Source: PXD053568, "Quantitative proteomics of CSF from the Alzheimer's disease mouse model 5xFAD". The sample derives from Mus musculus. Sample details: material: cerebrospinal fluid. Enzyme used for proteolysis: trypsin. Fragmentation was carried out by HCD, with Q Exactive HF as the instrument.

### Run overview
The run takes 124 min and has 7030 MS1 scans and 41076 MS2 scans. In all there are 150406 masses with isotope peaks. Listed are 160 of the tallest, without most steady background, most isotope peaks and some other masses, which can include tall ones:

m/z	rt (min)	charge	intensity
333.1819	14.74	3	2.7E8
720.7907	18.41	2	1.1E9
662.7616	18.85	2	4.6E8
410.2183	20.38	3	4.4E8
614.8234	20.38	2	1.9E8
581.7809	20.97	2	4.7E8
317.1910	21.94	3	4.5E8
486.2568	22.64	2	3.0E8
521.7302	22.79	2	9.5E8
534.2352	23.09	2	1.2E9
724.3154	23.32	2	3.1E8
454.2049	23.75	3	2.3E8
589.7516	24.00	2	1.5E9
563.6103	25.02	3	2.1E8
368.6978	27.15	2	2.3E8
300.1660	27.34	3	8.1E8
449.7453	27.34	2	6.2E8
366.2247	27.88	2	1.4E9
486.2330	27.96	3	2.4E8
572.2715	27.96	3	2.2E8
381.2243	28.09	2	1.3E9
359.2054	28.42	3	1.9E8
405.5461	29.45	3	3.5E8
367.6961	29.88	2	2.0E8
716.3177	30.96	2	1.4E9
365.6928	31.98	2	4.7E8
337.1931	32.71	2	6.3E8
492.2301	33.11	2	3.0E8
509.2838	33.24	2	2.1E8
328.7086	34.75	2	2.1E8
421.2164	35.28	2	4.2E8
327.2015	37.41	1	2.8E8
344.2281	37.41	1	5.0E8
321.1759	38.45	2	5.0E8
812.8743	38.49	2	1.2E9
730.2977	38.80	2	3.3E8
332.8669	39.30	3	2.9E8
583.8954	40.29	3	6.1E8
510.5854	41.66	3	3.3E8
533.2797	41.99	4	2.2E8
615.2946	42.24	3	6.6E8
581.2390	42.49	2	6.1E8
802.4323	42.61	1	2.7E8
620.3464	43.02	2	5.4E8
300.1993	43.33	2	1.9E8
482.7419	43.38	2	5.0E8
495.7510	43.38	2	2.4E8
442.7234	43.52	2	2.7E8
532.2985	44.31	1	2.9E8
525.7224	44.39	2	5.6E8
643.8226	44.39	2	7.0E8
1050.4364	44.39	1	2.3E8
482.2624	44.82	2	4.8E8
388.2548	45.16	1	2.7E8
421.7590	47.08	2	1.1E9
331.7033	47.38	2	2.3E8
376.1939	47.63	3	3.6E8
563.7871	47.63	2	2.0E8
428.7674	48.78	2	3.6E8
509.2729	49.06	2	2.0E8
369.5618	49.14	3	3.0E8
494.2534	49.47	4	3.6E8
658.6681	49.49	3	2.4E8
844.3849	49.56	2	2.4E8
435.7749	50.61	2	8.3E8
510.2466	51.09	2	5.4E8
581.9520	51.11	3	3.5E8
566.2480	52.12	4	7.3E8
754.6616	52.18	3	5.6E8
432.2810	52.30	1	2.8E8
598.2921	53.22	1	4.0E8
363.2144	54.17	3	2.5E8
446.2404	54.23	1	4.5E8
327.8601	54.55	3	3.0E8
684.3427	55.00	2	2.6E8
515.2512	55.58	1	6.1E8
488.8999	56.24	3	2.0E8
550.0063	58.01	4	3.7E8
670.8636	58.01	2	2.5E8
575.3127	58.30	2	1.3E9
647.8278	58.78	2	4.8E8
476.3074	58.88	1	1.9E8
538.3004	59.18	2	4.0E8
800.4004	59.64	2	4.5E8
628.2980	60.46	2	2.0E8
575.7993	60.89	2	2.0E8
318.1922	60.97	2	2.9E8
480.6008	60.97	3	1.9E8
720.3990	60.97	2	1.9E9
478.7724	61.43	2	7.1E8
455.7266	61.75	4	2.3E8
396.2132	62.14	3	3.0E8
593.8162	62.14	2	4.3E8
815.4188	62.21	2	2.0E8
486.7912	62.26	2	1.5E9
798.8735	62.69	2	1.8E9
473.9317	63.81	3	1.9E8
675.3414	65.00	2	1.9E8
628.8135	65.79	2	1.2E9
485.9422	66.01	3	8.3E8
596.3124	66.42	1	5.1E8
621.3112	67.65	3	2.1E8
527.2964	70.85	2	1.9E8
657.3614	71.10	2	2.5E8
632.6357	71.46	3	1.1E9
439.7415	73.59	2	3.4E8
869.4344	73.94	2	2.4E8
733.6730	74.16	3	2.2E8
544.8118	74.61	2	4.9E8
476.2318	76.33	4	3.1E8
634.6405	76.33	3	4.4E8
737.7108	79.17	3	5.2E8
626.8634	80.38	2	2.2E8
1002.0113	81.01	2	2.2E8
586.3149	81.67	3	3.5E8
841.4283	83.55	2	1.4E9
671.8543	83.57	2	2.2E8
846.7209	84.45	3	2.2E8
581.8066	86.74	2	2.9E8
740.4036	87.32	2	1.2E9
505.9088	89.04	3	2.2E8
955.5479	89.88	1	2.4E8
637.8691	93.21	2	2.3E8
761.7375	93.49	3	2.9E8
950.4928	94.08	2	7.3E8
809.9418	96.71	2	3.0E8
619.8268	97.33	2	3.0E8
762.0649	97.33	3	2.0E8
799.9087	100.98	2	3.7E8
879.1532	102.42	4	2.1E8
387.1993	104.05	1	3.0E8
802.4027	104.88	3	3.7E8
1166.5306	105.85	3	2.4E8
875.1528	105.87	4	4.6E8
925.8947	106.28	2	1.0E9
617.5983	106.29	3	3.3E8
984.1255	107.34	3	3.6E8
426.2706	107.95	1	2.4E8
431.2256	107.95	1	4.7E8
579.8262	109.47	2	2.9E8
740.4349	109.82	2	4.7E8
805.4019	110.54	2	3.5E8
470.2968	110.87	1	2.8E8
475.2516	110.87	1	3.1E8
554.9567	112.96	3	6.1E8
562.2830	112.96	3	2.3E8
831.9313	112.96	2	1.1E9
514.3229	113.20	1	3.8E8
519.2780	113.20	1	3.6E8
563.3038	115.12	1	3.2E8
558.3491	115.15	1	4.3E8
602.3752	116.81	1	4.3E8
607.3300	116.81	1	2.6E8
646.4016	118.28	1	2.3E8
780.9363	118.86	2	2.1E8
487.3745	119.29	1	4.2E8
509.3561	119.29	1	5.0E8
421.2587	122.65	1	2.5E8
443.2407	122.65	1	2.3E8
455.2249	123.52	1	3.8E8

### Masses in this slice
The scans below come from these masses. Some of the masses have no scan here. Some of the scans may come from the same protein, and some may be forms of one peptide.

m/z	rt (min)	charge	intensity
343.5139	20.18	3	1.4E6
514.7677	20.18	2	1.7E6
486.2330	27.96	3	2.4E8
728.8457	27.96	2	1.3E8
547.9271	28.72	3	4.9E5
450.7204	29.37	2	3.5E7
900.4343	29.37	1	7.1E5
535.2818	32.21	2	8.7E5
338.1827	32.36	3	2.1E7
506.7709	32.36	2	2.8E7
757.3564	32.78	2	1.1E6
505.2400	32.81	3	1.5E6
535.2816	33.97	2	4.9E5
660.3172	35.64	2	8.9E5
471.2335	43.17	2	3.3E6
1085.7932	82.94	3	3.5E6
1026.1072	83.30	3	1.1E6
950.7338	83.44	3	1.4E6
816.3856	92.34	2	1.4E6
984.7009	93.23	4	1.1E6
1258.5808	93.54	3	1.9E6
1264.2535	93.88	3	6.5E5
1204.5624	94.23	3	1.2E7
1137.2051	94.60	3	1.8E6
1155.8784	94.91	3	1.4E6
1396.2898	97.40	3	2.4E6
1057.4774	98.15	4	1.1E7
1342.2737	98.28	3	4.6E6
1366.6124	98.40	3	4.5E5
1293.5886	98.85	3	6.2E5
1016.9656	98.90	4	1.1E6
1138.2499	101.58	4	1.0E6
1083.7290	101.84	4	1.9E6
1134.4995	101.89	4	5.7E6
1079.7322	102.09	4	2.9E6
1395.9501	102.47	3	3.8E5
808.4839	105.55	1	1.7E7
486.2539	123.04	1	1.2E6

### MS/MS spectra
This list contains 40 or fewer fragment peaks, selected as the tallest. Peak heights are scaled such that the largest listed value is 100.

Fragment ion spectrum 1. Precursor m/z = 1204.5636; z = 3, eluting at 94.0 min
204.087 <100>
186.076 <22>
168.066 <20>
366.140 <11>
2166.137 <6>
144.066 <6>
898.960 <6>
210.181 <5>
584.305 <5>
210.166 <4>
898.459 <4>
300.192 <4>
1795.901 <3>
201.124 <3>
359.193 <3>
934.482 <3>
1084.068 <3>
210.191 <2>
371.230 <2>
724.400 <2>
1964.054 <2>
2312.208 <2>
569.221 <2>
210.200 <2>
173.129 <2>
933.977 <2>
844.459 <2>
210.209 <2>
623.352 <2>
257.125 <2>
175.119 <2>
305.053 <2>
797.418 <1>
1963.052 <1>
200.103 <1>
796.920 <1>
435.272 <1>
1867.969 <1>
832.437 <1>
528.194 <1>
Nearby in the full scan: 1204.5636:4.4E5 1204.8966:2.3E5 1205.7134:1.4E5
Rank 1: TVVAPSTEGGLN(HexNAc5Hex3Fuc1)LTSTFLR isolated at M+1 90%
Fragment ions: oxonium HexNAc fragment 144.066; oxonium HexNAc-2H2O 168.066; a2 173.129; y1 175.119; oxonium HexNAc-H2O 186.076; b2 201.124; oxonium HexNAc 204.087; b3 300.192; oxonium HexHexNAc 366.140; b4 371.230; y3 435.272; oxonium Hex2HexNAc 528.194; y5 623.352; y6 724.400; y15²⁺ 796.920; y15²⁺ iso1 797.418; y16²⁺ 832.437; Y0 1963.052; Y0 iso1 1964.054; Y1 2166.137; Y1+Fuc 2312.208

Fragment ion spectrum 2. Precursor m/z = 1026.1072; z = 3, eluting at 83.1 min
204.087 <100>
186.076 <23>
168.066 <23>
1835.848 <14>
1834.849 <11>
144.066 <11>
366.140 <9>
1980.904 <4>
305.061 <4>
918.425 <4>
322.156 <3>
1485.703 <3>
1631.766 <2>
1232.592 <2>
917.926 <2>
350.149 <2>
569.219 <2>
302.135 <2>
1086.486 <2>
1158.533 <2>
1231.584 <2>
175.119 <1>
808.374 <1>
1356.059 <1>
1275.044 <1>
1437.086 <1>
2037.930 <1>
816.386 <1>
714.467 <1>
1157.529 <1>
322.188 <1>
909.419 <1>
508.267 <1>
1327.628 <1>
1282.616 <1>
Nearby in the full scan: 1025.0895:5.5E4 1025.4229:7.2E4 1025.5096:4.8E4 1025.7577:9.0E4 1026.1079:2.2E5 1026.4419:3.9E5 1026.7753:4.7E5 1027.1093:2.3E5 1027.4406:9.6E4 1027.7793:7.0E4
Rank 1: WYSAGLASN(HexNAc4Hex3Fuc1)SSWFR 90%
Fragment ions: oxonium HexNAc fragment 144.066; oxonium HexNAc-2H2O 168.066; y1 175.119; oxonium HexNAc-H2O 186.076; oxonium HexNAc 204.087; a2 322.156; y2 322.188; b2 350.149; oxonium HexHexNAc 366.140; y3 508.267; Y0²⁺ 816.386; Y1²⁺ 917.926; Y1²⁺ iso1 918.425; y12 1282.616; Y0 1631.766; Y1 1834.849; Y1 iso1 1835.848; Y1+Fuc 1980.904; Y2 2037.930

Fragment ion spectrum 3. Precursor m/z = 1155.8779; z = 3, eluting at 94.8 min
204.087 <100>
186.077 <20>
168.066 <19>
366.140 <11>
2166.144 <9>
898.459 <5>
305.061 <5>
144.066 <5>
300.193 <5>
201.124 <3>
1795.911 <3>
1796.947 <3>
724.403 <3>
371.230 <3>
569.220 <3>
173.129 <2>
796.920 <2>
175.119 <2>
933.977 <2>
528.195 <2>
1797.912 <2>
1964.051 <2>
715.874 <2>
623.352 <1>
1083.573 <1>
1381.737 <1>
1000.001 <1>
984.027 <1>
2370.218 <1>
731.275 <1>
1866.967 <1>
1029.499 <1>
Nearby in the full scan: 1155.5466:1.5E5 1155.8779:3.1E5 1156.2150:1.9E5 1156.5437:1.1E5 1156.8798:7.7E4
Rank 1: no peptide assigned

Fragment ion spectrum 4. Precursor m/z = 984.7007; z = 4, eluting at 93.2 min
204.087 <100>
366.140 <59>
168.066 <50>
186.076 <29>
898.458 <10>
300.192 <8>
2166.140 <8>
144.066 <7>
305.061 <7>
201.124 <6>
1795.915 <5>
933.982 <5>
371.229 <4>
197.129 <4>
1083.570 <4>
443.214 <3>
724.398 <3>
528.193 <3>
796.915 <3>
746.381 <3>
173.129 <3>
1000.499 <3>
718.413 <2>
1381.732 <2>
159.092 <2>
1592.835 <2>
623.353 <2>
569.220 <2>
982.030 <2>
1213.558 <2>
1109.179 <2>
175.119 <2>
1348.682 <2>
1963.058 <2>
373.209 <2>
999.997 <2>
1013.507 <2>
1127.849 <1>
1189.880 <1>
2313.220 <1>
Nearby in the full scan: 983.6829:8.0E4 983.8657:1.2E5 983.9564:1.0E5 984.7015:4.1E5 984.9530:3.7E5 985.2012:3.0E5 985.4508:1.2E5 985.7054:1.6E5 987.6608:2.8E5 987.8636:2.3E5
Rank 1: TVVAPSTEGGLN(HexNAc5Hex5Fuc1)LTSTFLR isolated at M+1 90%
Fragment ions: oxonium HexNAc fragment 144.066; oxonium HexNAc-2H2O 168.066; a2 173.129; y1 175.119; oxonium HexNAc-H2O 186.076; b2 201.124; oxonium HexNAc 204.087; b3 300.192; oxonium HexHexNAc 366.140; b4 371.229; oxonium Hex2HexNAc 528.193; y5 623.353; y6 724.398; y15²⁺ 796.915; Y0²⁺ 982.030; Y1²⁺ 1083.570; y15 1592.835; Y0 1963.058; Y1 2166.140

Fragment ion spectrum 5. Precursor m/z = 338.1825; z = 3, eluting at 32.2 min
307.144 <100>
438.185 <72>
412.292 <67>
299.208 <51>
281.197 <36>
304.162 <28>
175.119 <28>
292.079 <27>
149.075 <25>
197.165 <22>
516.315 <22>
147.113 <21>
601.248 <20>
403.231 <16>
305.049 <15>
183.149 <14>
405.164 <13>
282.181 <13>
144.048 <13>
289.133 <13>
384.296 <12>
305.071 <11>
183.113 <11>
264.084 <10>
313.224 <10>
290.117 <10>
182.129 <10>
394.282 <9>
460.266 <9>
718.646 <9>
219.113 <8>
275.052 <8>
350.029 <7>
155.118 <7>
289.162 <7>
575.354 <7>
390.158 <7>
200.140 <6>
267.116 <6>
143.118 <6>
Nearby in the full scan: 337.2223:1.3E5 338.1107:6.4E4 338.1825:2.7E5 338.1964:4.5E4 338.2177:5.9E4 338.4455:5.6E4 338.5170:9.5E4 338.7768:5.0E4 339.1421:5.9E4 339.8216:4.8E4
Rank 1: KAVLYMC(cam)K 99%
Fragment ions: y1 147.113; b2-H2O 182.129; b2-NH3 183.113; b2 200.140; MC(cam)-CO internal 264.084; b3-H2O 281.197; b3-NH3 282.181; y2-H2O 289.133; y2-NH3 290.117; MC(cam) internal 292.079; b3 299.208; y2 307.144; a4 384.296; b4-H2O 394.282; b4 412.292; y3 438.185; b5 575.354; y4 601.248

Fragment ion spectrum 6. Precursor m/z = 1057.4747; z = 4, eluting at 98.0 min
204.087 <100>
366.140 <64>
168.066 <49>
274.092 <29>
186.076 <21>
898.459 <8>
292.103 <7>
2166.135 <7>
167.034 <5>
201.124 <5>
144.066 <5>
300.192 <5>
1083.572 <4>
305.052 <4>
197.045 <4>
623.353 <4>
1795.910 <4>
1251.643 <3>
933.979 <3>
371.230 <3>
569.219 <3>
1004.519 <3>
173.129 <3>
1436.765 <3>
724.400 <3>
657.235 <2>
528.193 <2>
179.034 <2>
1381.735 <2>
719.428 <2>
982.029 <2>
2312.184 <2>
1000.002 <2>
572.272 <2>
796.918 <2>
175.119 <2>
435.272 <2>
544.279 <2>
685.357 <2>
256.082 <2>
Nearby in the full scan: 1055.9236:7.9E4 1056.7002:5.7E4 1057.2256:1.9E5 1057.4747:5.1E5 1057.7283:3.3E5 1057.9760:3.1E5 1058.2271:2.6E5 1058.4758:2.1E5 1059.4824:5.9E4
Rank 1: TVVAPSTEGGLN(HexNAc5Hex5Fuc1NeuAc1)LTSTFLR isolated at M+1 90%
Fragment ions: oxonium HexNAc fragment 144.066; oxonium HexNAc-2H2O 168.066; a2 173.129; y1 175.119; oxonium HexNAc-H2O 186.076; b2 201.124; oxonium HexNAc 204.087; oxonium NeuAc-H2O 274.092; oxonium NeuAc 292.103; b3 300.192; oxonium HexHexNAc 366.140; b4 371.230; y3 435.272; oxonium Hex2HexNAc 528.193; y5 623.353; oxonium HexHexNAcNeuAc 657.235; y6 724.400; y15²⁺ 796.918; Y0²⁺ 982.029; Y1²⁺ 1083.572; Y1 2166.135; Y1+Fuc 2312.184

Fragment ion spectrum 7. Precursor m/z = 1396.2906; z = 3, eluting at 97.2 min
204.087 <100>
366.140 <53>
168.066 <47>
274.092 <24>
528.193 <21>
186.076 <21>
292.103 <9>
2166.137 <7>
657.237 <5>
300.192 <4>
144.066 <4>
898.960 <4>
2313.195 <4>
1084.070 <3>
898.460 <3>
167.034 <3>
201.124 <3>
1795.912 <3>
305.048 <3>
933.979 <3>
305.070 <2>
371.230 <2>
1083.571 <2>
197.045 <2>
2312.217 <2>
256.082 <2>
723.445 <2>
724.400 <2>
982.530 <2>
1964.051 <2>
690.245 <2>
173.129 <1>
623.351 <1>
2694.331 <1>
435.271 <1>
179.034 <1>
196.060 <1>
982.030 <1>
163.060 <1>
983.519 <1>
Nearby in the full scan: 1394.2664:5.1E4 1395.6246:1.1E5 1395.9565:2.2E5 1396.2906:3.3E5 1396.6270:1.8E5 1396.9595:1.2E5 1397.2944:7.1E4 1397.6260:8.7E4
Rank 1: TVVAPSTEGGLN(HexNAc4Hex6Fuc1NeuAc1)LTSTFLR isolated at M+2 90%
Fragment ions: oxonium HexNAc fragment 144.066; oxonium HexNAc-2H2O 168.066; a2 173.129; oxonium HexNAc-H2O 186.076; b2 201.124; oxonium HexNAc 204.087; oxonium NeuAc-H2O 274.092; oxonium NeuAc 292.103; b3 300.192; oxonium HexHexNAc 366.140; b4 371.230; y3 435.271; oxonium Hex2HexNAc 528.193; y5 623.351; oxonium HexHexNAcNeuAc 657.237; y6 724.400; Y0²⁺ 982.030; Y0²⁺ iso1 982.530; Y1²⁺ 1083.571; Y1²⁺ iso1 1084.070; Y1 2166.137

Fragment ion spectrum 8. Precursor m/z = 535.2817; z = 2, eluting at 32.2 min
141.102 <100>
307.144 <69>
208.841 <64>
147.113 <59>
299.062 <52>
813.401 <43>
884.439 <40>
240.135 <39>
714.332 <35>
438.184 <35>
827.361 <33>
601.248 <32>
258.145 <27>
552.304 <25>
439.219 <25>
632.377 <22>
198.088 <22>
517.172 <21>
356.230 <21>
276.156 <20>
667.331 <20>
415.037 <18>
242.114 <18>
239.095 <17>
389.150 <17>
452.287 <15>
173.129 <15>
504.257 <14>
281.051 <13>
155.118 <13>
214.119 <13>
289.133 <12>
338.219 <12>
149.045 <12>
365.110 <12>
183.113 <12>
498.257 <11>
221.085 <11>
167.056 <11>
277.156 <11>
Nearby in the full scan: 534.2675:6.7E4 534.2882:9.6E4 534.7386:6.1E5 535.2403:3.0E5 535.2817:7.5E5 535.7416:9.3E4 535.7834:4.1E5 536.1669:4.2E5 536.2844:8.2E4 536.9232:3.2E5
Against scan 5, this peptide measures about 57.02 Da heavier. The peaks in common include scan 5's y1, y2, y3 and y4. Shifted by that mass: that scan's b3 to 356.230, b5 to 632.377.
Rank 1: (cam)-KAVLYMC(cam)K 80%; alternatively K(cam)AVLYMC(cam)K 10%
Localization is not certain.
Fragment ions, assuming the first: y1 147.113; b2-NH3 240.135; y2-H2O 289.133; y2 307.144; b3-H2O 338.219; b3 356.230; y3 438.184; b4-NH3 452.287; y4 601.248; b5 632.377; y5 714.332; y6 813.401; y7 884.439

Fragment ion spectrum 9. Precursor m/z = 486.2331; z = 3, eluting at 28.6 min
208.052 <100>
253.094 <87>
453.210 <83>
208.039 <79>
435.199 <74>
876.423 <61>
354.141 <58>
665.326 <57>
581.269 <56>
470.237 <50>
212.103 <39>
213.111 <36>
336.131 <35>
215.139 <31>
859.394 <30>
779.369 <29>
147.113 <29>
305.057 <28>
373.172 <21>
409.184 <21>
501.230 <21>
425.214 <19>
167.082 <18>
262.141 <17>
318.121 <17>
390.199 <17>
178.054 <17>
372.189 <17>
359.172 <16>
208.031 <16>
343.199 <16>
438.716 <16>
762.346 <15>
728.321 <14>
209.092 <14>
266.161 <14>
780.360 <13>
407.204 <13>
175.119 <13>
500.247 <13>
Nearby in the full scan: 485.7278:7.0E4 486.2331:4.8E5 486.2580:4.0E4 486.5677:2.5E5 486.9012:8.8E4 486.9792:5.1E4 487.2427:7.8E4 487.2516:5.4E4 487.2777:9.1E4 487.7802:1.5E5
Rank 1: HDTVQPNFQQDK 99%
Fragment ions: y1 147.113; PN internal 212.103; b2 253.094; y2 262.141; b3-H2O 336.131; b3 354.141; PNF internal 359.172; y3-H2O 372.189; y3-NH3 373.172; y3 390.199; a4 425.214; b4-H2O 435.199; y7²⁺ 438.716; b4 453.210; y4-H2O 500.247; y4-NH3 501.230; b5 581.269; y5 665.326; y6-NH3 762.346; y6 779.369; y7-NH3 859.394; y7 876.423

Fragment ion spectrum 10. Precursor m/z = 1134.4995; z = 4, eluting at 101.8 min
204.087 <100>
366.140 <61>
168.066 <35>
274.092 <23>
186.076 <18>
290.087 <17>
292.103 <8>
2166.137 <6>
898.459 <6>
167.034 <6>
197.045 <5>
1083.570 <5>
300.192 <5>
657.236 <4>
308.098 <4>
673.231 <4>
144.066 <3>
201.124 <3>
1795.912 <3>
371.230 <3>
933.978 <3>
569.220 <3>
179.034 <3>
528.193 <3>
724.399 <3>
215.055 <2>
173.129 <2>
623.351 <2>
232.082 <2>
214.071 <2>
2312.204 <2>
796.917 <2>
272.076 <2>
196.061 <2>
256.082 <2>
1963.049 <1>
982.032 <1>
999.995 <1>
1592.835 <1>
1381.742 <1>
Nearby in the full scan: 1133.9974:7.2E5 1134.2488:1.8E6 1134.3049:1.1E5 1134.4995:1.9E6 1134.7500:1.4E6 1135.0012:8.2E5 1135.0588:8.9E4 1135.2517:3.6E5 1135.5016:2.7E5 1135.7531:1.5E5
Rank 1: TVVAPSTEGGLN(HexNAc5Hex5Fuc1NeuAc1NeuGc1)LTSTFLR isolated at M+2 90%
Fragment ions: oxonium HexNAc fragment 144.066; oxonium HexNAc-2H2O 168.066; a2 173.129; oxonium HexNAc-H2O 186.076; b2 201.124; oxonium HexNAc 204.087; oxonium NeuAc-H2O 274.092; oxonium NeuGc-H2O 290.087; oxonium NeuAc 292.103; b3 300.192; oxonium NeuGc 308.098; oxonium HexHexNAc 366.140; b4 371.230; oxonium Hex2HexNAc 528.193; y5 623.351; oxonium HexHexNAcNeuAc 657.236; y6 724.399; y15²⁺ 796.917; Y0²⁺ 982.032; Y1²⁺ 1083.570; y15 1592.835; Y0 1963.049; Y1 2166.137; Y1+Fuc 2312.204

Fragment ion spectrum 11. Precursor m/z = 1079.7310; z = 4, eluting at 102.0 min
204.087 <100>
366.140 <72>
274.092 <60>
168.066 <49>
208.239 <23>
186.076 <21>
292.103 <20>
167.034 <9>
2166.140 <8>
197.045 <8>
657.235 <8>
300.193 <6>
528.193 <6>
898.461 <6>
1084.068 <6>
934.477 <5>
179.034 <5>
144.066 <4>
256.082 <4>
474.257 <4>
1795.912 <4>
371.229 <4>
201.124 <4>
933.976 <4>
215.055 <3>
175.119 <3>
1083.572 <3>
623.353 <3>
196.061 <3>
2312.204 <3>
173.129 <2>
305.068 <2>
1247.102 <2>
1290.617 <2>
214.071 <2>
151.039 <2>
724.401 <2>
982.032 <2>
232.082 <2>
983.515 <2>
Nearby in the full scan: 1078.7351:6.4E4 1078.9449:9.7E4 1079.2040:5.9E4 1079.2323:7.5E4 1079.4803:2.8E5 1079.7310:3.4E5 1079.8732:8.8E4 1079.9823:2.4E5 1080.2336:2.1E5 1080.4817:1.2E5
Rank 1: TVVAPSTEGGLN(HexNAc4Hex5Fuc1NeuAc2)LTSTFLR isolated at M+2 90%
Fragment ions: oxonium HexNAc fragment 144.066; oxonium HexNAc-2H2O 168.066; a2 173.129; y1 175.119; oxonium HexNAc-H2O 186.076; b2 201.124; oxonium HexNAc 204.087; oxonium NeuAc-H2O 274.092; oxonium NeuAc 292.103; b3 300.193; oxonium HexHexNAc 366.140; b4 371.229; oxonium Hex2HexNAc 528.193; y5 623.353; oxonium HexHexNAcNeuAc 657.235; y6 724.401; Y0²⁺ 982.032; Y1²⁺ 1083.572; Y1²⁺ iso1 1084.068; Y1 2166.140; Y1+Fuc 2312.204

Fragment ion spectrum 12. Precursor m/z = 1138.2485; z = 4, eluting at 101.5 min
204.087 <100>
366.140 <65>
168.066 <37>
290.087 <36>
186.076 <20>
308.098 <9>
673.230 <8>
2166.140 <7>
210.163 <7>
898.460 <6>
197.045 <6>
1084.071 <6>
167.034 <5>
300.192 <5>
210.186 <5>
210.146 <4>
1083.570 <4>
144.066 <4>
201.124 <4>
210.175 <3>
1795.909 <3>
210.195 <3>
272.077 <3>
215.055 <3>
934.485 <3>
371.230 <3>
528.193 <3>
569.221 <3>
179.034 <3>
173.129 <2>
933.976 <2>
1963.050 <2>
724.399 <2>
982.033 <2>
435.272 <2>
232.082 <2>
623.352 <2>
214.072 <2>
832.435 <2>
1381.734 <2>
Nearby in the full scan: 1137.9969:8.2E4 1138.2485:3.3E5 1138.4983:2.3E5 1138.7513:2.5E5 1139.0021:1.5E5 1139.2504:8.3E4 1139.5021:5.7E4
Rank 1: TVVAPSTEGGLN(HexNAc5Hex5Fuc1NeuGc2)LTSTFLR isolated at M+1 90%
Fragment ions: oxonium HexNAc fragment 144.066; oxonium HexNAc-2H2O 168.066; a2 173.129; oxonium HexNAc-H2O 186.076; b2 201.124; oxonium HexNAc 204.087; oxonium NeuGc-H2O 290.087; b3 300.192; oxonium NeuGc 308.098; oxonium HexHexNAc 366.140; b4 371.230; y3 435.272; oxonium Hex2HexNAc 528.193; y5 623.352; y6 724.399; y16²⁺ 832.435; Y0²⁺ 982.033; Y1²⁺ 1083.570; Y1²⁺ iso1 1084.071; Y0 1963.050; Y1 2166.140

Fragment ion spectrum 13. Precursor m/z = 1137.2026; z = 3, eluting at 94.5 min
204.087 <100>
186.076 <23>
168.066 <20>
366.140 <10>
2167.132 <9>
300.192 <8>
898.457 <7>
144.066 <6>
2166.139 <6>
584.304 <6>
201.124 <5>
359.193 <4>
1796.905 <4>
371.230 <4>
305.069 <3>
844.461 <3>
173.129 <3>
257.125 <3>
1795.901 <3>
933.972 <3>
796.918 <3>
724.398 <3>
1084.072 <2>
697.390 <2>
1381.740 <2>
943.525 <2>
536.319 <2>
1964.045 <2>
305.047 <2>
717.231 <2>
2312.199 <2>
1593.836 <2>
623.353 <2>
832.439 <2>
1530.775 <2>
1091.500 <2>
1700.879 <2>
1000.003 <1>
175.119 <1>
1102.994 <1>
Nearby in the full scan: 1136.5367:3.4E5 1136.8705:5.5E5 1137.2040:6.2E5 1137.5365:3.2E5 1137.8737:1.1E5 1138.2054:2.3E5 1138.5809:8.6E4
Rank 1: TVVAPSTEGGLN(HexNAc4Hex3Fuc1)LTSTFLR isolated at M+2 90%
Fragment ions: oxonium HexNAc fragment 144.066; oxonium HexNAc-2H2O 168.066; a2 173.129; y1 175.119; oxonium HexNAc-H2O 186.076; b2 201.124; oxonium HexNAc 204.087; b3 300.192; oxonium HexHexNAc 366.140; b4 371.230; y4 536.319; y5 623.353; y6 724.398; y15²⁺ 796.918; y16²⁺ 832.439; Y1 2166.139; Y1 iso1 2167.132; Y1+Fuc 2312.199

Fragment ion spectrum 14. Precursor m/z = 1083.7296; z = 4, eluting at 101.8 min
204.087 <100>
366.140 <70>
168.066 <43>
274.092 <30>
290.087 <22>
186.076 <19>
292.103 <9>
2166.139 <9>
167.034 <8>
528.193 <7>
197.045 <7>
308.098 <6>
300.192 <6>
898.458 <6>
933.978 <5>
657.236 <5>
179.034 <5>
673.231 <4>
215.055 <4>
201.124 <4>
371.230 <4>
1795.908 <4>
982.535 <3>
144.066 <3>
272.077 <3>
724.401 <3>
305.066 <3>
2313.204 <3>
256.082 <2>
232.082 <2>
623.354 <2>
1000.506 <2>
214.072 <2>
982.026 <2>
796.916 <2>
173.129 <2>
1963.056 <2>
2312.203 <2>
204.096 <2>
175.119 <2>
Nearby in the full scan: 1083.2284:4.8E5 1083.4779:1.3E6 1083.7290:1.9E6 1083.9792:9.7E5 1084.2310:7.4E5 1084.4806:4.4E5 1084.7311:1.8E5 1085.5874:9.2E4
Rank 1: TVVAPSTEGGLN(HexNAc4Hex5Fuc1NeuAc1NeuGc1)LTSTFLR isolated at M+2 90%
Fragment ions: oxonium HexNAc fragment 144.066; oxonium HexNAc-2H2O 168.066; a2 173.129; y1 175.119; oxonium HexNAc-H2O 186.076; b2 201.124; oxonium HexNAc 204.087; oxonium NeuAc-H2O 274.092; oxonium NeuGc-H2O 290.087; oxonium NeuAc 292.103; b3 300.192; oxonium NeuGc 308.098; oxonium HexHexNAc 366.140; b4 371.230; oxonium Hex2HexNAc 528.193; y5 623.354; oxonium HexHexNAcNeuAc 657.236; y6 724.401; y15²⁺ 796.916; Y0²⁺ 982.026; Y0²⁺ iso1 982.535; Y0 1963.056; Y1 2166.139; Y1+Fuc 2312.203; Y1+Fuc iso1 2313.204

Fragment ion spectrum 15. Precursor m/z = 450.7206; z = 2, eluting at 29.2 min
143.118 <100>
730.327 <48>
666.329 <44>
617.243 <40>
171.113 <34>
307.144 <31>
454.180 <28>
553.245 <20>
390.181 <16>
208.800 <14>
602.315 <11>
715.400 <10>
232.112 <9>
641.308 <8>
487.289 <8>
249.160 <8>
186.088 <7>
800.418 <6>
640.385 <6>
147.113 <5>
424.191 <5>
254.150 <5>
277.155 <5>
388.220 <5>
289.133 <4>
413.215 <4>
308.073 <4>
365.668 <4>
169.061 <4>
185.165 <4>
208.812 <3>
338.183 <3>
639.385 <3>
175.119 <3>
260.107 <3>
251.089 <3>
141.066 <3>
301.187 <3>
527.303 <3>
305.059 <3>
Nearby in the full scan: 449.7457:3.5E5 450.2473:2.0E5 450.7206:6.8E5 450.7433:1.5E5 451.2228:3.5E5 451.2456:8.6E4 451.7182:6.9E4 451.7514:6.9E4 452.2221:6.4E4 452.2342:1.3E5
Rank 1: AVLYM(ox)C(cam)K 99%
Fragment ions: a2 143.118; y1 147.113; b2 171.113; LY-CO internal 249.160; LY internal 277.155; y2-H2O 289.133; y2 307.144; M(ox)C(cam) internal 308.073; y5²⁺ 365.668; y3-CH4SO 390.181; LYM(ox) internal 424.191; y3 454.180; y4-CH4SO 553.245; y4 617.243; y5-CH4SO 666.329; y5 730.327

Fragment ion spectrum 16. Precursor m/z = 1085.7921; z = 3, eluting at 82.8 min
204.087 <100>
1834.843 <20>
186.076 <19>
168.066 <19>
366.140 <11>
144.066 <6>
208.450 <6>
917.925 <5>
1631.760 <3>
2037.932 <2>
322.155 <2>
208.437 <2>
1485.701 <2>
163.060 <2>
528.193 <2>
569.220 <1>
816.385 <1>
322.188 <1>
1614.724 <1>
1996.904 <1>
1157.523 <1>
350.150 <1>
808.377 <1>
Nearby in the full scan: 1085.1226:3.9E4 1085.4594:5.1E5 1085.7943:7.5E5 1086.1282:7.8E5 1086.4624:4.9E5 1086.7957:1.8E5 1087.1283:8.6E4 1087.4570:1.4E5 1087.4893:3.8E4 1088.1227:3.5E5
Rank 1: unassigned

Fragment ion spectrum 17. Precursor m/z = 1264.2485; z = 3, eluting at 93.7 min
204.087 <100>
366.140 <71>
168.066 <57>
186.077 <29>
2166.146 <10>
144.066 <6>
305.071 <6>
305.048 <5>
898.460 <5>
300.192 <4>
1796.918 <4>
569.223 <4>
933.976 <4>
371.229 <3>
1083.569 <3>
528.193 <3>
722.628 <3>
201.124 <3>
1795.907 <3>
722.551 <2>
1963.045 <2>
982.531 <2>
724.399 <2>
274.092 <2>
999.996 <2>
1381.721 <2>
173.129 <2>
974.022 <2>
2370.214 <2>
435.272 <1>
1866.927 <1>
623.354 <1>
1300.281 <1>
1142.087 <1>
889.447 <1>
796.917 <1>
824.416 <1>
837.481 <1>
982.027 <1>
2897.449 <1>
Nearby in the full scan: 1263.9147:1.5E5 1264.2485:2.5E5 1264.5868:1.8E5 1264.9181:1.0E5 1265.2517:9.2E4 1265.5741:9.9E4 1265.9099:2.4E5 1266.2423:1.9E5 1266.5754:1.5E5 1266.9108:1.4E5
Rank 1: TVVAPSTEGGLN(HexNAc5Hex5)LTSTFLR isolated at M+2 90%
Fragment ions: oxonium HexNAc fragment 144.066; oxonium HexNAc-2H2O 168.066; a2 173.129; oxonium HexNAc-H2O 186.077; b2 201.124; oxonium HexNAc 204.087; b3 300.192; oxonium HexHexNAc 366.140; b4 371.229; y3 435.272; oxonium Hex2HexNAc 528.193; y5 623.354; y6 724.399; y15²⁺ 796.917; b9-H2O 824.416; y7 837.481; Y0²⁺ 982.027; Y0²⁺ iso1 982.531; Y1²⁺ 1083.569; Y0 1963.045; Y1 2166.146

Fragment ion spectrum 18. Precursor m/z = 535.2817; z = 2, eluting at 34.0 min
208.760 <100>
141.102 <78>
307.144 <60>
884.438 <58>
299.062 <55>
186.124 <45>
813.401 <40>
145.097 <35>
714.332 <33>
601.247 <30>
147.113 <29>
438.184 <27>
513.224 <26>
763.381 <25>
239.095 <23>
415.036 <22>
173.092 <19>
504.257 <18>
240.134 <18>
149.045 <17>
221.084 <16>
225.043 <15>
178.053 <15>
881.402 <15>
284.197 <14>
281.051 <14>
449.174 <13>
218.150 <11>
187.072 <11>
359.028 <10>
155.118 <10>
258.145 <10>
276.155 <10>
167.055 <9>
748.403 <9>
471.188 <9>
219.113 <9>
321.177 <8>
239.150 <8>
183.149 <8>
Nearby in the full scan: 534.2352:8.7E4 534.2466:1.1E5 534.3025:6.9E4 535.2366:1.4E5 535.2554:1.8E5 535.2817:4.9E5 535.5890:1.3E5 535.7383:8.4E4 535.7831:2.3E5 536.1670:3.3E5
Against scan 5, this peptide measures about 57.02 Da heavier. Shared peaks include scan 5's y1, y2, y3 and y4.
Rank 1: (cam)-KAVLYMC(cam)K 65%; alternatively K(cam)AVLYMC(cam)K 20%
Localization is not certain.
Fragment ions, assuming the first: y1 147.113; b1 186.124; b2-H2O 239.150; b2-NH3 240.134; AVL internal 284.197; y2 307.144; y3 438.184; y4 601.247; y5 714.332; y6 813.401; y7 884.438

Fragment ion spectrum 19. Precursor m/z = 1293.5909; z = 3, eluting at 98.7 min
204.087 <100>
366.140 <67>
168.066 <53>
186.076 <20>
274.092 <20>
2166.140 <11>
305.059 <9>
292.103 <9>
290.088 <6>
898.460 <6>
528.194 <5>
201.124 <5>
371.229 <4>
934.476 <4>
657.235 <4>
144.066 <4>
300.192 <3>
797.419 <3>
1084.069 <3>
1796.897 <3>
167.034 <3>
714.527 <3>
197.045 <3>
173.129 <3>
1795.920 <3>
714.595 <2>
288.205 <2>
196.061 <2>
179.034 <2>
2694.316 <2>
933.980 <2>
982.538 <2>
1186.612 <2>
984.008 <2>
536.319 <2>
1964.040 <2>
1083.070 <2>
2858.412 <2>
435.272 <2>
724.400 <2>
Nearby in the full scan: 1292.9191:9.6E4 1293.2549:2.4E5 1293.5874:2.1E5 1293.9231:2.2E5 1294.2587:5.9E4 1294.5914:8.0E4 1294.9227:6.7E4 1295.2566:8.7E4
Rank 1: unidentified

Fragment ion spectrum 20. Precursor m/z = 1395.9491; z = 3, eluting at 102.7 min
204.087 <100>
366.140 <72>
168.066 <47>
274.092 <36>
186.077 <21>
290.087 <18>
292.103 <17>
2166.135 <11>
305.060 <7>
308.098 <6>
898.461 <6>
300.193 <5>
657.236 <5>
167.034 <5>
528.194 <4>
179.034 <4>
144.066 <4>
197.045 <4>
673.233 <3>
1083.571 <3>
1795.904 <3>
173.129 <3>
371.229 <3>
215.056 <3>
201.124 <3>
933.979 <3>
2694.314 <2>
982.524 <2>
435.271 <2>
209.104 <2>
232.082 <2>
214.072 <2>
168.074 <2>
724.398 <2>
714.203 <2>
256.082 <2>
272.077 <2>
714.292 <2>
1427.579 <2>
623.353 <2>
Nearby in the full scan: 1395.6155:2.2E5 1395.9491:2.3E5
Rank 1: unidentified

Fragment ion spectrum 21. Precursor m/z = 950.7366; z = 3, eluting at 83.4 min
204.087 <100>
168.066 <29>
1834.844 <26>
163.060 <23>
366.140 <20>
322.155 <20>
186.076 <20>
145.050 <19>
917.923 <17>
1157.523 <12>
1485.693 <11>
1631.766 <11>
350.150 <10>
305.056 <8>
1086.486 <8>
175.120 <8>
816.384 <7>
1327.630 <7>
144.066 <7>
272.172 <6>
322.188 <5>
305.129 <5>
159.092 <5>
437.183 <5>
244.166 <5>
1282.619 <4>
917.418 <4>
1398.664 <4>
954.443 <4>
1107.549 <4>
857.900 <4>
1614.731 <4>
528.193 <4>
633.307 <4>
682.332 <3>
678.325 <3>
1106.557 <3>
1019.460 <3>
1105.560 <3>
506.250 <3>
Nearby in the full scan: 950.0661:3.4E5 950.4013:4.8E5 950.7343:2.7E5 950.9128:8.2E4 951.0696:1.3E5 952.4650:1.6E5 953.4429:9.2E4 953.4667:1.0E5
Rank 1: WYSAGLASN(HexNAc2Hex5)SSWFR isolated at M+2 90%
Fragment ions: oxonium HexNAc fragment 144.066; imm. W 159.092; oxonium HexNAc-2H2O 168.066; y1 175.120; oxonium HexNAc-H2O 186.076; oxonium HexNAc 204.087; a2 322.155; y2 322.188; b2 350.150; oxonium HexHexNAc 366.140; b3 437.183; oxonium Hex2HexNAc 528.193; b6 678.325; y5 682.332; Y0²⁺ 816.384; Y1²⁺ 917.923; y8 954.443; b10-H2O 1019.460; y12 1282.619; Y0 1631.766; Y1 1834.844

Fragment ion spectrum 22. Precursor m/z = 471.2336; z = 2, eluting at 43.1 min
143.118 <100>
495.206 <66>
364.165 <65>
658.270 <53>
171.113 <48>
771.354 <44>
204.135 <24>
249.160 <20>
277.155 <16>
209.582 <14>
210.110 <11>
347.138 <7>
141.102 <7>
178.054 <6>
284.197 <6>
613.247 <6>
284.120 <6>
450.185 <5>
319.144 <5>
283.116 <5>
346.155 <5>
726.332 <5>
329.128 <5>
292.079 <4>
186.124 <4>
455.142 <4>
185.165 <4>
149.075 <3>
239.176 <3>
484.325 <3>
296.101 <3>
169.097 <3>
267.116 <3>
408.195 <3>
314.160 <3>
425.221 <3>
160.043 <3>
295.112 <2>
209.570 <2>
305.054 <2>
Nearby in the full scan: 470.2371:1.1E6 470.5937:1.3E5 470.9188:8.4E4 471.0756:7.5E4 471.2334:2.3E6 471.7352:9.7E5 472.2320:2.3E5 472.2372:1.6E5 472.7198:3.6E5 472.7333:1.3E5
Rank 1: none found

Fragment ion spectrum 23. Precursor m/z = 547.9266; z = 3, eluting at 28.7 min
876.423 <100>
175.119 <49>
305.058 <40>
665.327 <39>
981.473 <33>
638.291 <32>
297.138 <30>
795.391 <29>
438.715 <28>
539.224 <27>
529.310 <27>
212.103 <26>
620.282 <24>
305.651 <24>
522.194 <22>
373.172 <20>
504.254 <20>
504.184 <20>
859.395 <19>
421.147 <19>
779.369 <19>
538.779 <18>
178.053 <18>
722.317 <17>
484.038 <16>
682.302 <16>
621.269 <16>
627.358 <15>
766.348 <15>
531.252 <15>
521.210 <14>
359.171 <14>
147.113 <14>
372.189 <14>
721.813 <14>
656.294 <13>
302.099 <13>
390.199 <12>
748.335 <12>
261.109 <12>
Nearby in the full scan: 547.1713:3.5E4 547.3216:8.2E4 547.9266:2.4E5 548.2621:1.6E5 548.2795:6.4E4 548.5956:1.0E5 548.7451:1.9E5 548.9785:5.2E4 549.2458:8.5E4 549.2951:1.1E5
Against scan 9, this peptide measures about 185.08 Da heavier. Shared peaks include that scan's y1, y3, y5, y6, y7 and y7²⁺. Moved by the same mass: scan 9's b3 to 539.224 (b5 here), b4 to 638.291 (b6 here), b5 to 766.348 (b7 here).
Rank 1: QGHDTVQPNFQQDK 99%
Fragment ions: y1 147.113; PN internal 212.103; b5-H2O²⁺ 261.109; PNF internal 359.171; y3-H2O 372.189; y3-NH3 373.172; y3 390.199; b4-NH3 421.147; y7²⁺ 438.715; b5-H2O 521.210; b5-NH3 522.194; b5 539.224; b6-H2O 620.282; b6-NH3 621.269; b6 638.291; y5 665.327; b12-NH3²⁺ 682.302; b13²⁺ 748.335; b7 766.348; y6 779.369; y7-NH3 859.395; y7 876.423

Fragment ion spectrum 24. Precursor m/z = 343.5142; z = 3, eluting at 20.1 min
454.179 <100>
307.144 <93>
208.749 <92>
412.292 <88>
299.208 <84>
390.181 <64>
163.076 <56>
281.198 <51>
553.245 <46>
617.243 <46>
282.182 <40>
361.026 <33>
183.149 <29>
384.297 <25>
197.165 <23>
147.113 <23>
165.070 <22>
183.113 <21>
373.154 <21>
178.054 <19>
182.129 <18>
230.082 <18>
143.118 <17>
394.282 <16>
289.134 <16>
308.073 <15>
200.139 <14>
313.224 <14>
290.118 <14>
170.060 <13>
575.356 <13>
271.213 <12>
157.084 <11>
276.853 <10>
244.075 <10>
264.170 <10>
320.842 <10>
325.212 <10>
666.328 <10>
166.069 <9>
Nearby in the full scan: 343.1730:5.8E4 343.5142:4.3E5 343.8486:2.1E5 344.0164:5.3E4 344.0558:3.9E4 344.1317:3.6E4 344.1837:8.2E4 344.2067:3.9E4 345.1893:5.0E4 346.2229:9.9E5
Against scan 5, this peptide measures about 16.00 Da heavier. The peaks in common include scan 5's b2, b3, b4, b5, y1 and y2. Moved by the same mass: that scan's y3 to 454.179, y4 to 617.243.
Rank 1: KAVLYM(ox)C(cam)K 99%
Fragment ions: y1 147.113; b2-H2O 182.129; b2-NH3 183.113; b2 200.139; a3 271.213; b3-H2O 281.198; b3-NH3 282.182; y2-H2O 289.134; y2-NH3 290.118; b3 299.208; y2 307.144; M(ox)C(cam) internal 308.073; a4 384.297; y3-CH4SO 390.181; b4-H2O 394.282; b4 412.292; y3 454.179; y4-CH4SO 553.245; b5 575.356; y4 617.243; y5-CH4SO 666.328

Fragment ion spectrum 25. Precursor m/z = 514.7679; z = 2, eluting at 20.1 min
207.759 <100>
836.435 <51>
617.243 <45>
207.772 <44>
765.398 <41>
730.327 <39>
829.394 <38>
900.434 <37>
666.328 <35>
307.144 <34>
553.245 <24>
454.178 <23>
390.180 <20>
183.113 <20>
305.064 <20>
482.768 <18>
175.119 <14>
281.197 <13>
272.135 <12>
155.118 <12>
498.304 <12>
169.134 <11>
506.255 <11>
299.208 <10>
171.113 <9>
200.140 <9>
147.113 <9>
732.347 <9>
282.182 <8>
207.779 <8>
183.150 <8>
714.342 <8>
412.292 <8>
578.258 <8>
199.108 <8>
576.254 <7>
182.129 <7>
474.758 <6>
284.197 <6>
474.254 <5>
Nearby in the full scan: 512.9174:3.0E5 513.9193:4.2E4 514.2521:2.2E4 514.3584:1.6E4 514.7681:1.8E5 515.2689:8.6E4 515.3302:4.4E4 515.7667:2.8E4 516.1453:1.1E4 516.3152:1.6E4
The same neutral mass as scan 24, at another charge and at about the same time. The peaks in common include that scan's b2, b3, b4, y1, y2, y3 and y4.
Rank 1: KAVLYM(ox)C(cam)K 99%
Fragment ions: y1 147.113; b2-H2O 182.129; b2-NH3 183.113; b2 200.140; b3-H2O 281.197; b3-NH3 282.182; AVL internal 284.197; b3 299.208; y2 307.144; y3-CH4SO 390.180; b4 412.292; y3 454.178; prec-CH4SO²⁺ 482.768; prec-NH3²⁺ 506.255; y4-CH4SO 553.245; y4 617.243; y5-CH4SO 666.328; y5 730.327; y6-CH4SO 765.398; y6 829.394; y7-CH4SO 836.435; y7 900.434

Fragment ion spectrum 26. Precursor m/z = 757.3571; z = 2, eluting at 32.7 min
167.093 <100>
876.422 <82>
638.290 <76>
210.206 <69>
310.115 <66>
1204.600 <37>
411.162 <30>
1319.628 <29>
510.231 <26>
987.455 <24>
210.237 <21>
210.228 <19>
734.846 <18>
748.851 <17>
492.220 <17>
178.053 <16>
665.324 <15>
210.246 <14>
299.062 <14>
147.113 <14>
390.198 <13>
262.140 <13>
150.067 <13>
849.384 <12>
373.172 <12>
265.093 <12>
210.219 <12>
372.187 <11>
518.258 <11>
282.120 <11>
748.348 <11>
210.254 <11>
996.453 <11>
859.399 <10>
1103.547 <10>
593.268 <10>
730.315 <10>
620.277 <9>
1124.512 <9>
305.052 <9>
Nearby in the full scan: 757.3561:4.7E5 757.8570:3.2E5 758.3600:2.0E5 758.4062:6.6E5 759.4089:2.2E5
Against scan 9, the neutral mass is about 57.02 Da heavier. Recurring here: scan 9's y1, y2, y3, y5 and y7. Moved by the same mass: scan 9's b2 to 310.115 (b3 here), b3 to 411.162 (b4 here), b4 to 510.231 (b5 here), b5 to 638.290 (b6 here).
Rank 1: GHDTVQPNFQQDK 99%
Fragment ions: y1 147.113; a2 167.093; y2 262.140; a3 282.120; b3 310.115; y3-H2O 372.187; y3-NH3 373.172; y3 390.198; b4 411.162; b5-H2O 492.220; b5 510.231; y4 518.258; b6-H2O 620.277; b6 638.290; y5 665.324; PNFQQD internal 730.315; prec-H2O²⁺ 748.348; prec-H2O²⁺ iso1 748.851; b8 849.384; y7-NH3 859.399; y7 876.422; y8-NH3 987.455; b9 996.453; y9 1103.547; b10 1124.512; y10 1204.600; y11 1319.628

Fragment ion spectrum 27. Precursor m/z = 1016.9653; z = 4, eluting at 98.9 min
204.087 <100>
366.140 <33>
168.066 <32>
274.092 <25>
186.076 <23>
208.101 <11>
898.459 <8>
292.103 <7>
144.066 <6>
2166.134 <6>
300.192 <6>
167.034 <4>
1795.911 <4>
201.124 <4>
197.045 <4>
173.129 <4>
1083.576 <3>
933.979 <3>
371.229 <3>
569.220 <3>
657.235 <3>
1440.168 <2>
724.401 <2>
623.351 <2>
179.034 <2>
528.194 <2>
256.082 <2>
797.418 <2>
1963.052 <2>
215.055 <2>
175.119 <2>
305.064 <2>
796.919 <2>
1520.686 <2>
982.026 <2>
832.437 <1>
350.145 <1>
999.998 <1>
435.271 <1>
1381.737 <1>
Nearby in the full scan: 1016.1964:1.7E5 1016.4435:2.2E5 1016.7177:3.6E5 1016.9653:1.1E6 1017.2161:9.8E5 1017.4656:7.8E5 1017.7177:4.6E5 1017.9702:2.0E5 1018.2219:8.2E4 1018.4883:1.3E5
Rank 1: TVVAPSTEGGLN(HexNAc5Hex4Fuc1NeuAc1)LTSTFLR isolated at M+1 90%
Fragment ions: oxonium HexNAc fragment 144.066; oxonium HexNAc-2H2O 168.066; a2 173.129; y1 175.119; oxonium HexNAc-H2O 186.076; b2 201.124; oxonium HexNAc 204.087; oxonium NeuAc-H2O 274.092; oxonium NeuAc 292.103; b3 300.192; oxonium HexHexNAc 366.140; b4 371.229; y3 435.271; oxonium Hex2HexNAc 528.194; y5 623.351; oxonium HexHexNAcNeuAc 657.235; y6 724.401; y15²⁺ 796.919; y15²⁺ iso1 797.418; y16²⁺ 832.437; Y0²⁺ 982.026; Y1²⁺ 1083.576; Y0 1963.052; Y1 2166.134

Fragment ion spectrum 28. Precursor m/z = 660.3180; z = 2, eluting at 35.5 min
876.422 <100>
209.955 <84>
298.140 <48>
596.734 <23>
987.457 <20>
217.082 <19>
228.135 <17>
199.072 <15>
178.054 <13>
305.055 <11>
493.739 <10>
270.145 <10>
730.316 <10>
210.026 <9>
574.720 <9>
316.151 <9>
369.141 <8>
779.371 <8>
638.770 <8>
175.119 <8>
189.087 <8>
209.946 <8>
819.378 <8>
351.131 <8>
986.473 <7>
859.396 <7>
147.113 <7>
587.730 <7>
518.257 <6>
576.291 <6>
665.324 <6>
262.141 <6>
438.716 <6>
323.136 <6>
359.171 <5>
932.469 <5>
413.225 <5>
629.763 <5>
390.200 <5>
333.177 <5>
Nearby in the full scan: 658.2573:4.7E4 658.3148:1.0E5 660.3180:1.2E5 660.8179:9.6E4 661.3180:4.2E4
Against scan 9, the neutral mass is about 137.06 Da lighter. Recurring here: that scan's y1, y2, y3, y5, y6, y7 and y7²⁺. Moved by the same mass: scan 9's b3 to 217.082 (b2 here), b4 to 316.151 (b3 here).
Rank 1: DTVQPNFQQDK 99%
Fragment ions: y1 147.113; a2 189.087; b2-H2O 199.072; b2 217.082; VQ internal 228.135; y2 262.141; b3-H2O 298.140; b3 316.151; PNF internal 359.171; y3 390.200; y7²⁺ 438.716; y8-H2O²⁺ 493.739; y4 518.257; y5 665.324; PNFQQD internal 730.316; y6 779.371; y7-NH3 859.396; y7 876.422; y8-H2O 986.473; y8-NH3 987.457

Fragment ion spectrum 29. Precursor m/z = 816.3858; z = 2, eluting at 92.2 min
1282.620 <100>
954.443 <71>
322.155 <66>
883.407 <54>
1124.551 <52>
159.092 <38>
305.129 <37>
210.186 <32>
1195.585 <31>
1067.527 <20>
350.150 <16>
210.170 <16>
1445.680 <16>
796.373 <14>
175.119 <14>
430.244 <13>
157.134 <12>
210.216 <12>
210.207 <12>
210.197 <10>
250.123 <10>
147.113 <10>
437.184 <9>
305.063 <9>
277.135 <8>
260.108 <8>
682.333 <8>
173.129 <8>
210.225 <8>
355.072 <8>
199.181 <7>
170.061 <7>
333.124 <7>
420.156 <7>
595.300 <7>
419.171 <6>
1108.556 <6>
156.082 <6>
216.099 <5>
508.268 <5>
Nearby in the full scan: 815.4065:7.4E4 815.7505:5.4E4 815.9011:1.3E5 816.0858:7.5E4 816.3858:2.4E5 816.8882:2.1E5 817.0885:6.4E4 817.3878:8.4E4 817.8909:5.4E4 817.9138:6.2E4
Rank 1: WYSAGLASNSSWFR 99%
Fragment ions: imm. W 159.092; y1 175.119; SAG internal 216.099; a2 322.155; b2 350.150; b3-H2O 419.171; b3 437.184; y3 508.268; y4 595.300; y5 682.333; y6 796.373; y7 883.407; y8 954.443; y9 1067.527; y10 1124.551; y11 1195.585; y12 1282.620; y13 1445.680

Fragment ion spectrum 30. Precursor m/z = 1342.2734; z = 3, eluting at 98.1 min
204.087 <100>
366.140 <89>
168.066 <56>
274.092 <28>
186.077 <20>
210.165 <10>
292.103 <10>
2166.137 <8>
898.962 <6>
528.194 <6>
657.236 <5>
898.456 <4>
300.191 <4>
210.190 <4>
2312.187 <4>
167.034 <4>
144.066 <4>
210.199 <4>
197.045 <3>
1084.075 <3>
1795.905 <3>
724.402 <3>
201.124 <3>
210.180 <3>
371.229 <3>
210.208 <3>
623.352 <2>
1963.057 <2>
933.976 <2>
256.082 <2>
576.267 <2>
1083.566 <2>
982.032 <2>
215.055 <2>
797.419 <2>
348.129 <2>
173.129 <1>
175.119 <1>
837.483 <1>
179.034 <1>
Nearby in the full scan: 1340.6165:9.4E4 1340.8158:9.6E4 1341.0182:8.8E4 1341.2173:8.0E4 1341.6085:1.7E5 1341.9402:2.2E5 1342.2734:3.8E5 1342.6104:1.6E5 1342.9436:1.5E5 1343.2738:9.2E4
Rank 1: TVVAPSTEGGLN(HexNAc4Hex5Fuc1NeuAc1)LTSTFLR isolated at M+2 90%
Fragment ions: oxonium HexNAc fragment 144.066; oxonium HexNAc-2H2O 168.066; a2 173.129; y1 175.119; oxonium HexNAc-H2O 186.077; b2 201.124; oxonium HexNAc 204.087; oxonium NeuAc-H2O 274.092; oxonium NeuAc 292.103; b3 300.191; oxonium HexHexNAc 366.140; b4 371.229; oxonium Hex2HexNAc 528.194; y5 623.352; oxonium HexHexNAcNeuAc 657.236; y6 724.402; y7 837.483; Y0²⁺ 982.032; Y1²⁺ 1083.566; Y1²⁺ iso1 1084.075; Y0 1963.057; Y1 2166.137; Y1+Fuc 2312.187

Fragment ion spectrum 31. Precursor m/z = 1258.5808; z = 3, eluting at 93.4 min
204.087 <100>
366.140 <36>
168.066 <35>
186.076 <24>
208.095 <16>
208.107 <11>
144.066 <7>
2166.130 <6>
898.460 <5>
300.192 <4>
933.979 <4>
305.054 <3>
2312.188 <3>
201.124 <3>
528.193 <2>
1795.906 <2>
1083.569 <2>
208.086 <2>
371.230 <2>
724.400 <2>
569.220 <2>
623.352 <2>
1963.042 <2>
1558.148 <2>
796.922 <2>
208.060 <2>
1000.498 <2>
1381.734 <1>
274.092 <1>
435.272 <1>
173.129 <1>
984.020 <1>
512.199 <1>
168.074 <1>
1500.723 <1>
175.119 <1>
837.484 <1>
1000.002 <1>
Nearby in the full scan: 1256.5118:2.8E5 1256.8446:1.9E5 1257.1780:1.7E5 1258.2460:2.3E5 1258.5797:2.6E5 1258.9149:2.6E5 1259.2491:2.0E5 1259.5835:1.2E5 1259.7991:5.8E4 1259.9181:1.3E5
Rank 1: TVVAPSTEGGLN(HexNAc5Hex4Fuc1)LTSTFLR isolated at M+1 90%
Fragment ions: oxonium HexNAc fragment 144.066; oxonium HexNAc-2H2O 168.066; a2 173.129; y1 175.119; oxonium HexNAc-H2O 186.076; b2 201.124; oxonium HexNAc 204.087; b3 300.192; oxonium HexHexNAc 366.140; b4 371.230; y3 435.272; oxonium HexHexNAcFuc 512.199; oxonium Hex2HexNAc 528.193; y5 623.352; y6 724.400; y15²⁺ 796.922; y7 837.484; Y1²⁺ 1083.569; Y0 1963.042; Y1 2166.130; Y1+Fuc 2312.188

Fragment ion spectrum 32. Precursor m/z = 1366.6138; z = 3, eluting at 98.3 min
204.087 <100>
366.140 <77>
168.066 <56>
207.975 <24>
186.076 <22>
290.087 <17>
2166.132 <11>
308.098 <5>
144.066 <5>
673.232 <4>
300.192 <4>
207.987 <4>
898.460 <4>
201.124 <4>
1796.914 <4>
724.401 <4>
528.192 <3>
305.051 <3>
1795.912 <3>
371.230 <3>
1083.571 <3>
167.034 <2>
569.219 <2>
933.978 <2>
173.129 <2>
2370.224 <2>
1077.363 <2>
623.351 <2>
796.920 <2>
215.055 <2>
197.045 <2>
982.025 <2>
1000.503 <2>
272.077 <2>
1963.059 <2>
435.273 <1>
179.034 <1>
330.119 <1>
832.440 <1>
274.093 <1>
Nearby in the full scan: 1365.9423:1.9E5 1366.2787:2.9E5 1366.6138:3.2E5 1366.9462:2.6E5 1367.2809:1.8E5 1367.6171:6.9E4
Rank 1: TVVAPSTEGGLN(HexNAc5Hex5NeuGc1)LTSTFLR isolated at M+2 90%
Fragment ions: oxonium HexNAc fragment 144.066; oxonium HexNAc-2H2O 168.066; a2 173.129; oxonium HexNAc-H2O 186.076; b2 201.124; oxonium HexNAc 204.087; oxonium NeuGc-H2O 290.087; b3 300.192; oxonium NeuGc 308.098; oxonium HexHexNAc 366.140; b4 371.230; y3 435.273; oxonium Hex2HexNAc 528.192; y5 623.351; y6 724.401; y15²⁺ 796.920; y16²⁺ 832.440; Y0²⁺ 982.025; Y1²⁺ 1083.571; Y0 1963.059; Y1 2166.132

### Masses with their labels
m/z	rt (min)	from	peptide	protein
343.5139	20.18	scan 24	KAVLYM(ox)C(cam)K	Ptgds
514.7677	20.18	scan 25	KAVLYM(ox)C(cam)K	Ptgds
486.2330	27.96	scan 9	HDTVQPNFQQDK	Ptgds
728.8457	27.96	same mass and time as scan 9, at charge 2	HDTVQPNFQQDK	Ptgds
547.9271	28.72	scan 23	QGHDTVQPNFQQDK	Ptgds
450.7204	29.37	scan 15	AVLYM(ox)C(cam)K	Ptgds
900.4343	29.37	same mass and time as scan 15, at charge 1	AVLYM(ox)C(cam)K	Ptgds
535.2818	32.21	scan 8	(cam)-KAVLYMC(cam)K (site uncertain)	Ptgds
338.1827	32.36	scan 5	KAVLYMC(cam)K	Ptgds
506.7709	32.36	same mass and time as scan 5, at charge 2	KAVLYMC(cam)K	Ptgds
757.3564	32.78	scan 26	GHDTVQPNFQQDK	Ptgds
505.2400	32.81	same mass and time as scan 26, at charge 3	GHDTVQPNFQQDK	Ptgds
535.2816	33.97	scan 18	(cam)-KAVLYMC(cam)K (site uncertain)	Ptgds
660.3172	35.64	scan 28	DTVQPNFQQDK	Ptgds
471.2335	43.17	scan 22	unknown	-
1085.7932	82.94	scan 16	unknown	-
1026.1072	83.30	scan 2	WYSAGLASN(HexNAc4Hex3Fuc1)SSWFR	Ptgds
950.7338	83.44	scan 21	WYSAGLASN(HexNAc2Hex5)SSWFR isolated at M+2	Ptgds
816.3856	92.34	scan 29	WYSAGLASNSSWFR	Ptgds
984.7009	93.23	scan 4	TVVAPSTEGGLN(HexNAc5Hex5Fuc1)LTSTFLR isolated at M+1	Ptgds
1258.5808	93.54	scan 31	TVVAPSTEGGLN(HexNAc5Hex4Fuc1)LTSTFLR isolated at M+1	Ptgds
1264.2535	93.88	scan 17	TVVAPSTEGGLN(HexNAc5Hex5)LTSTFLR isolated at M+2	Ptgds
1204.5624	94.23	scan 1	TVVAPSTEGGLN(HexNAc5Hex3Fuc1)LTSTFLR isolated at M+1	Ptgds
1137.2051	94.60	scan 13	TVVAPSTEGGLN(HexNAc4Hex3Fuc1)LTSTFLR isolated at M+2	Ptgds
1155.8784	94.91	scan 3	unknown	-
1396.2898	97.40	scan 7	TVVAPSTEGGLN(HexNAc4Hex6Fuc1NeuAc1)LTSTFLR isolated at M+2	Ptgds
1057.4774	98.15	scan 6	TVVAPSTEGGLN(HexNAc5Hex5Fuc1NeuAc1)LTSTFLR isolated at M+1	Ptgds
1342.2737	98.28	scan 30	TVVAPSTEGGLN(HexNAc4Hex5Fuc1NeuAc1)LTSTFLR isolated at M+2	Ptgds
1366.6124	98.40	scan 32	TVVAPSTEGGLN(HexNAc5Hex5NeuGc1)LTSTFLR isolated at M+2	Ptgds
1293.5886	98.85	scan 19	unknown	-
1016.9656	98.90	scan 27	TVVAPSTEGGLN(HexNAc5Hex4Fuc1NeuAc1)LTSTFLR isolated at M+1	Ptgds
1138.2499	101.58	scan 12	TVVAPSTEGGLN(HexNAc5Hex5Fuc1NeuGc2)LTSTFLR isolated at M+1	Ptgds
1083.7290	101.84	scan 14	TVVAPSTEGGLN(HexNAc4Hex5Fuc1NeuAc1NeuGc1)LTSTFLR isolated at M+2	Ptgds
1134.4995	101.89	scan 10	TVVAPSTEGGLN(HexNAc5Hex5Fuc1NeuAc1NeuGc1)LTSTFLR isolated at M+2	Ptgds
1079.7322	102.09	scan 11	TVVAPSTEGGLN(HexNAc4Hex5Fuc1NeuAc2)LTSTFLR isolated at M+2	Ptgds
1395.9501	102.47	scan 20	unknown	-
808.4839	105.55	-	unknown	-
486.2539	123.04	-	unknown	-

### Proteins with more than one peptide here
- Scans 1, 2, 4, 5, 6, 7, 8, 9, 10, 11, 12, 13, 14, 15, 17, 18, 21, 23, 24, 25, 26, 27, 28, 29, 30, 31 and 32: 8 peptides of Prostaglandin-H2 D-isomerase (Ptgds, O09114). These scans cover residues 25-38, 43-56 and 59-85 of its 189 residues.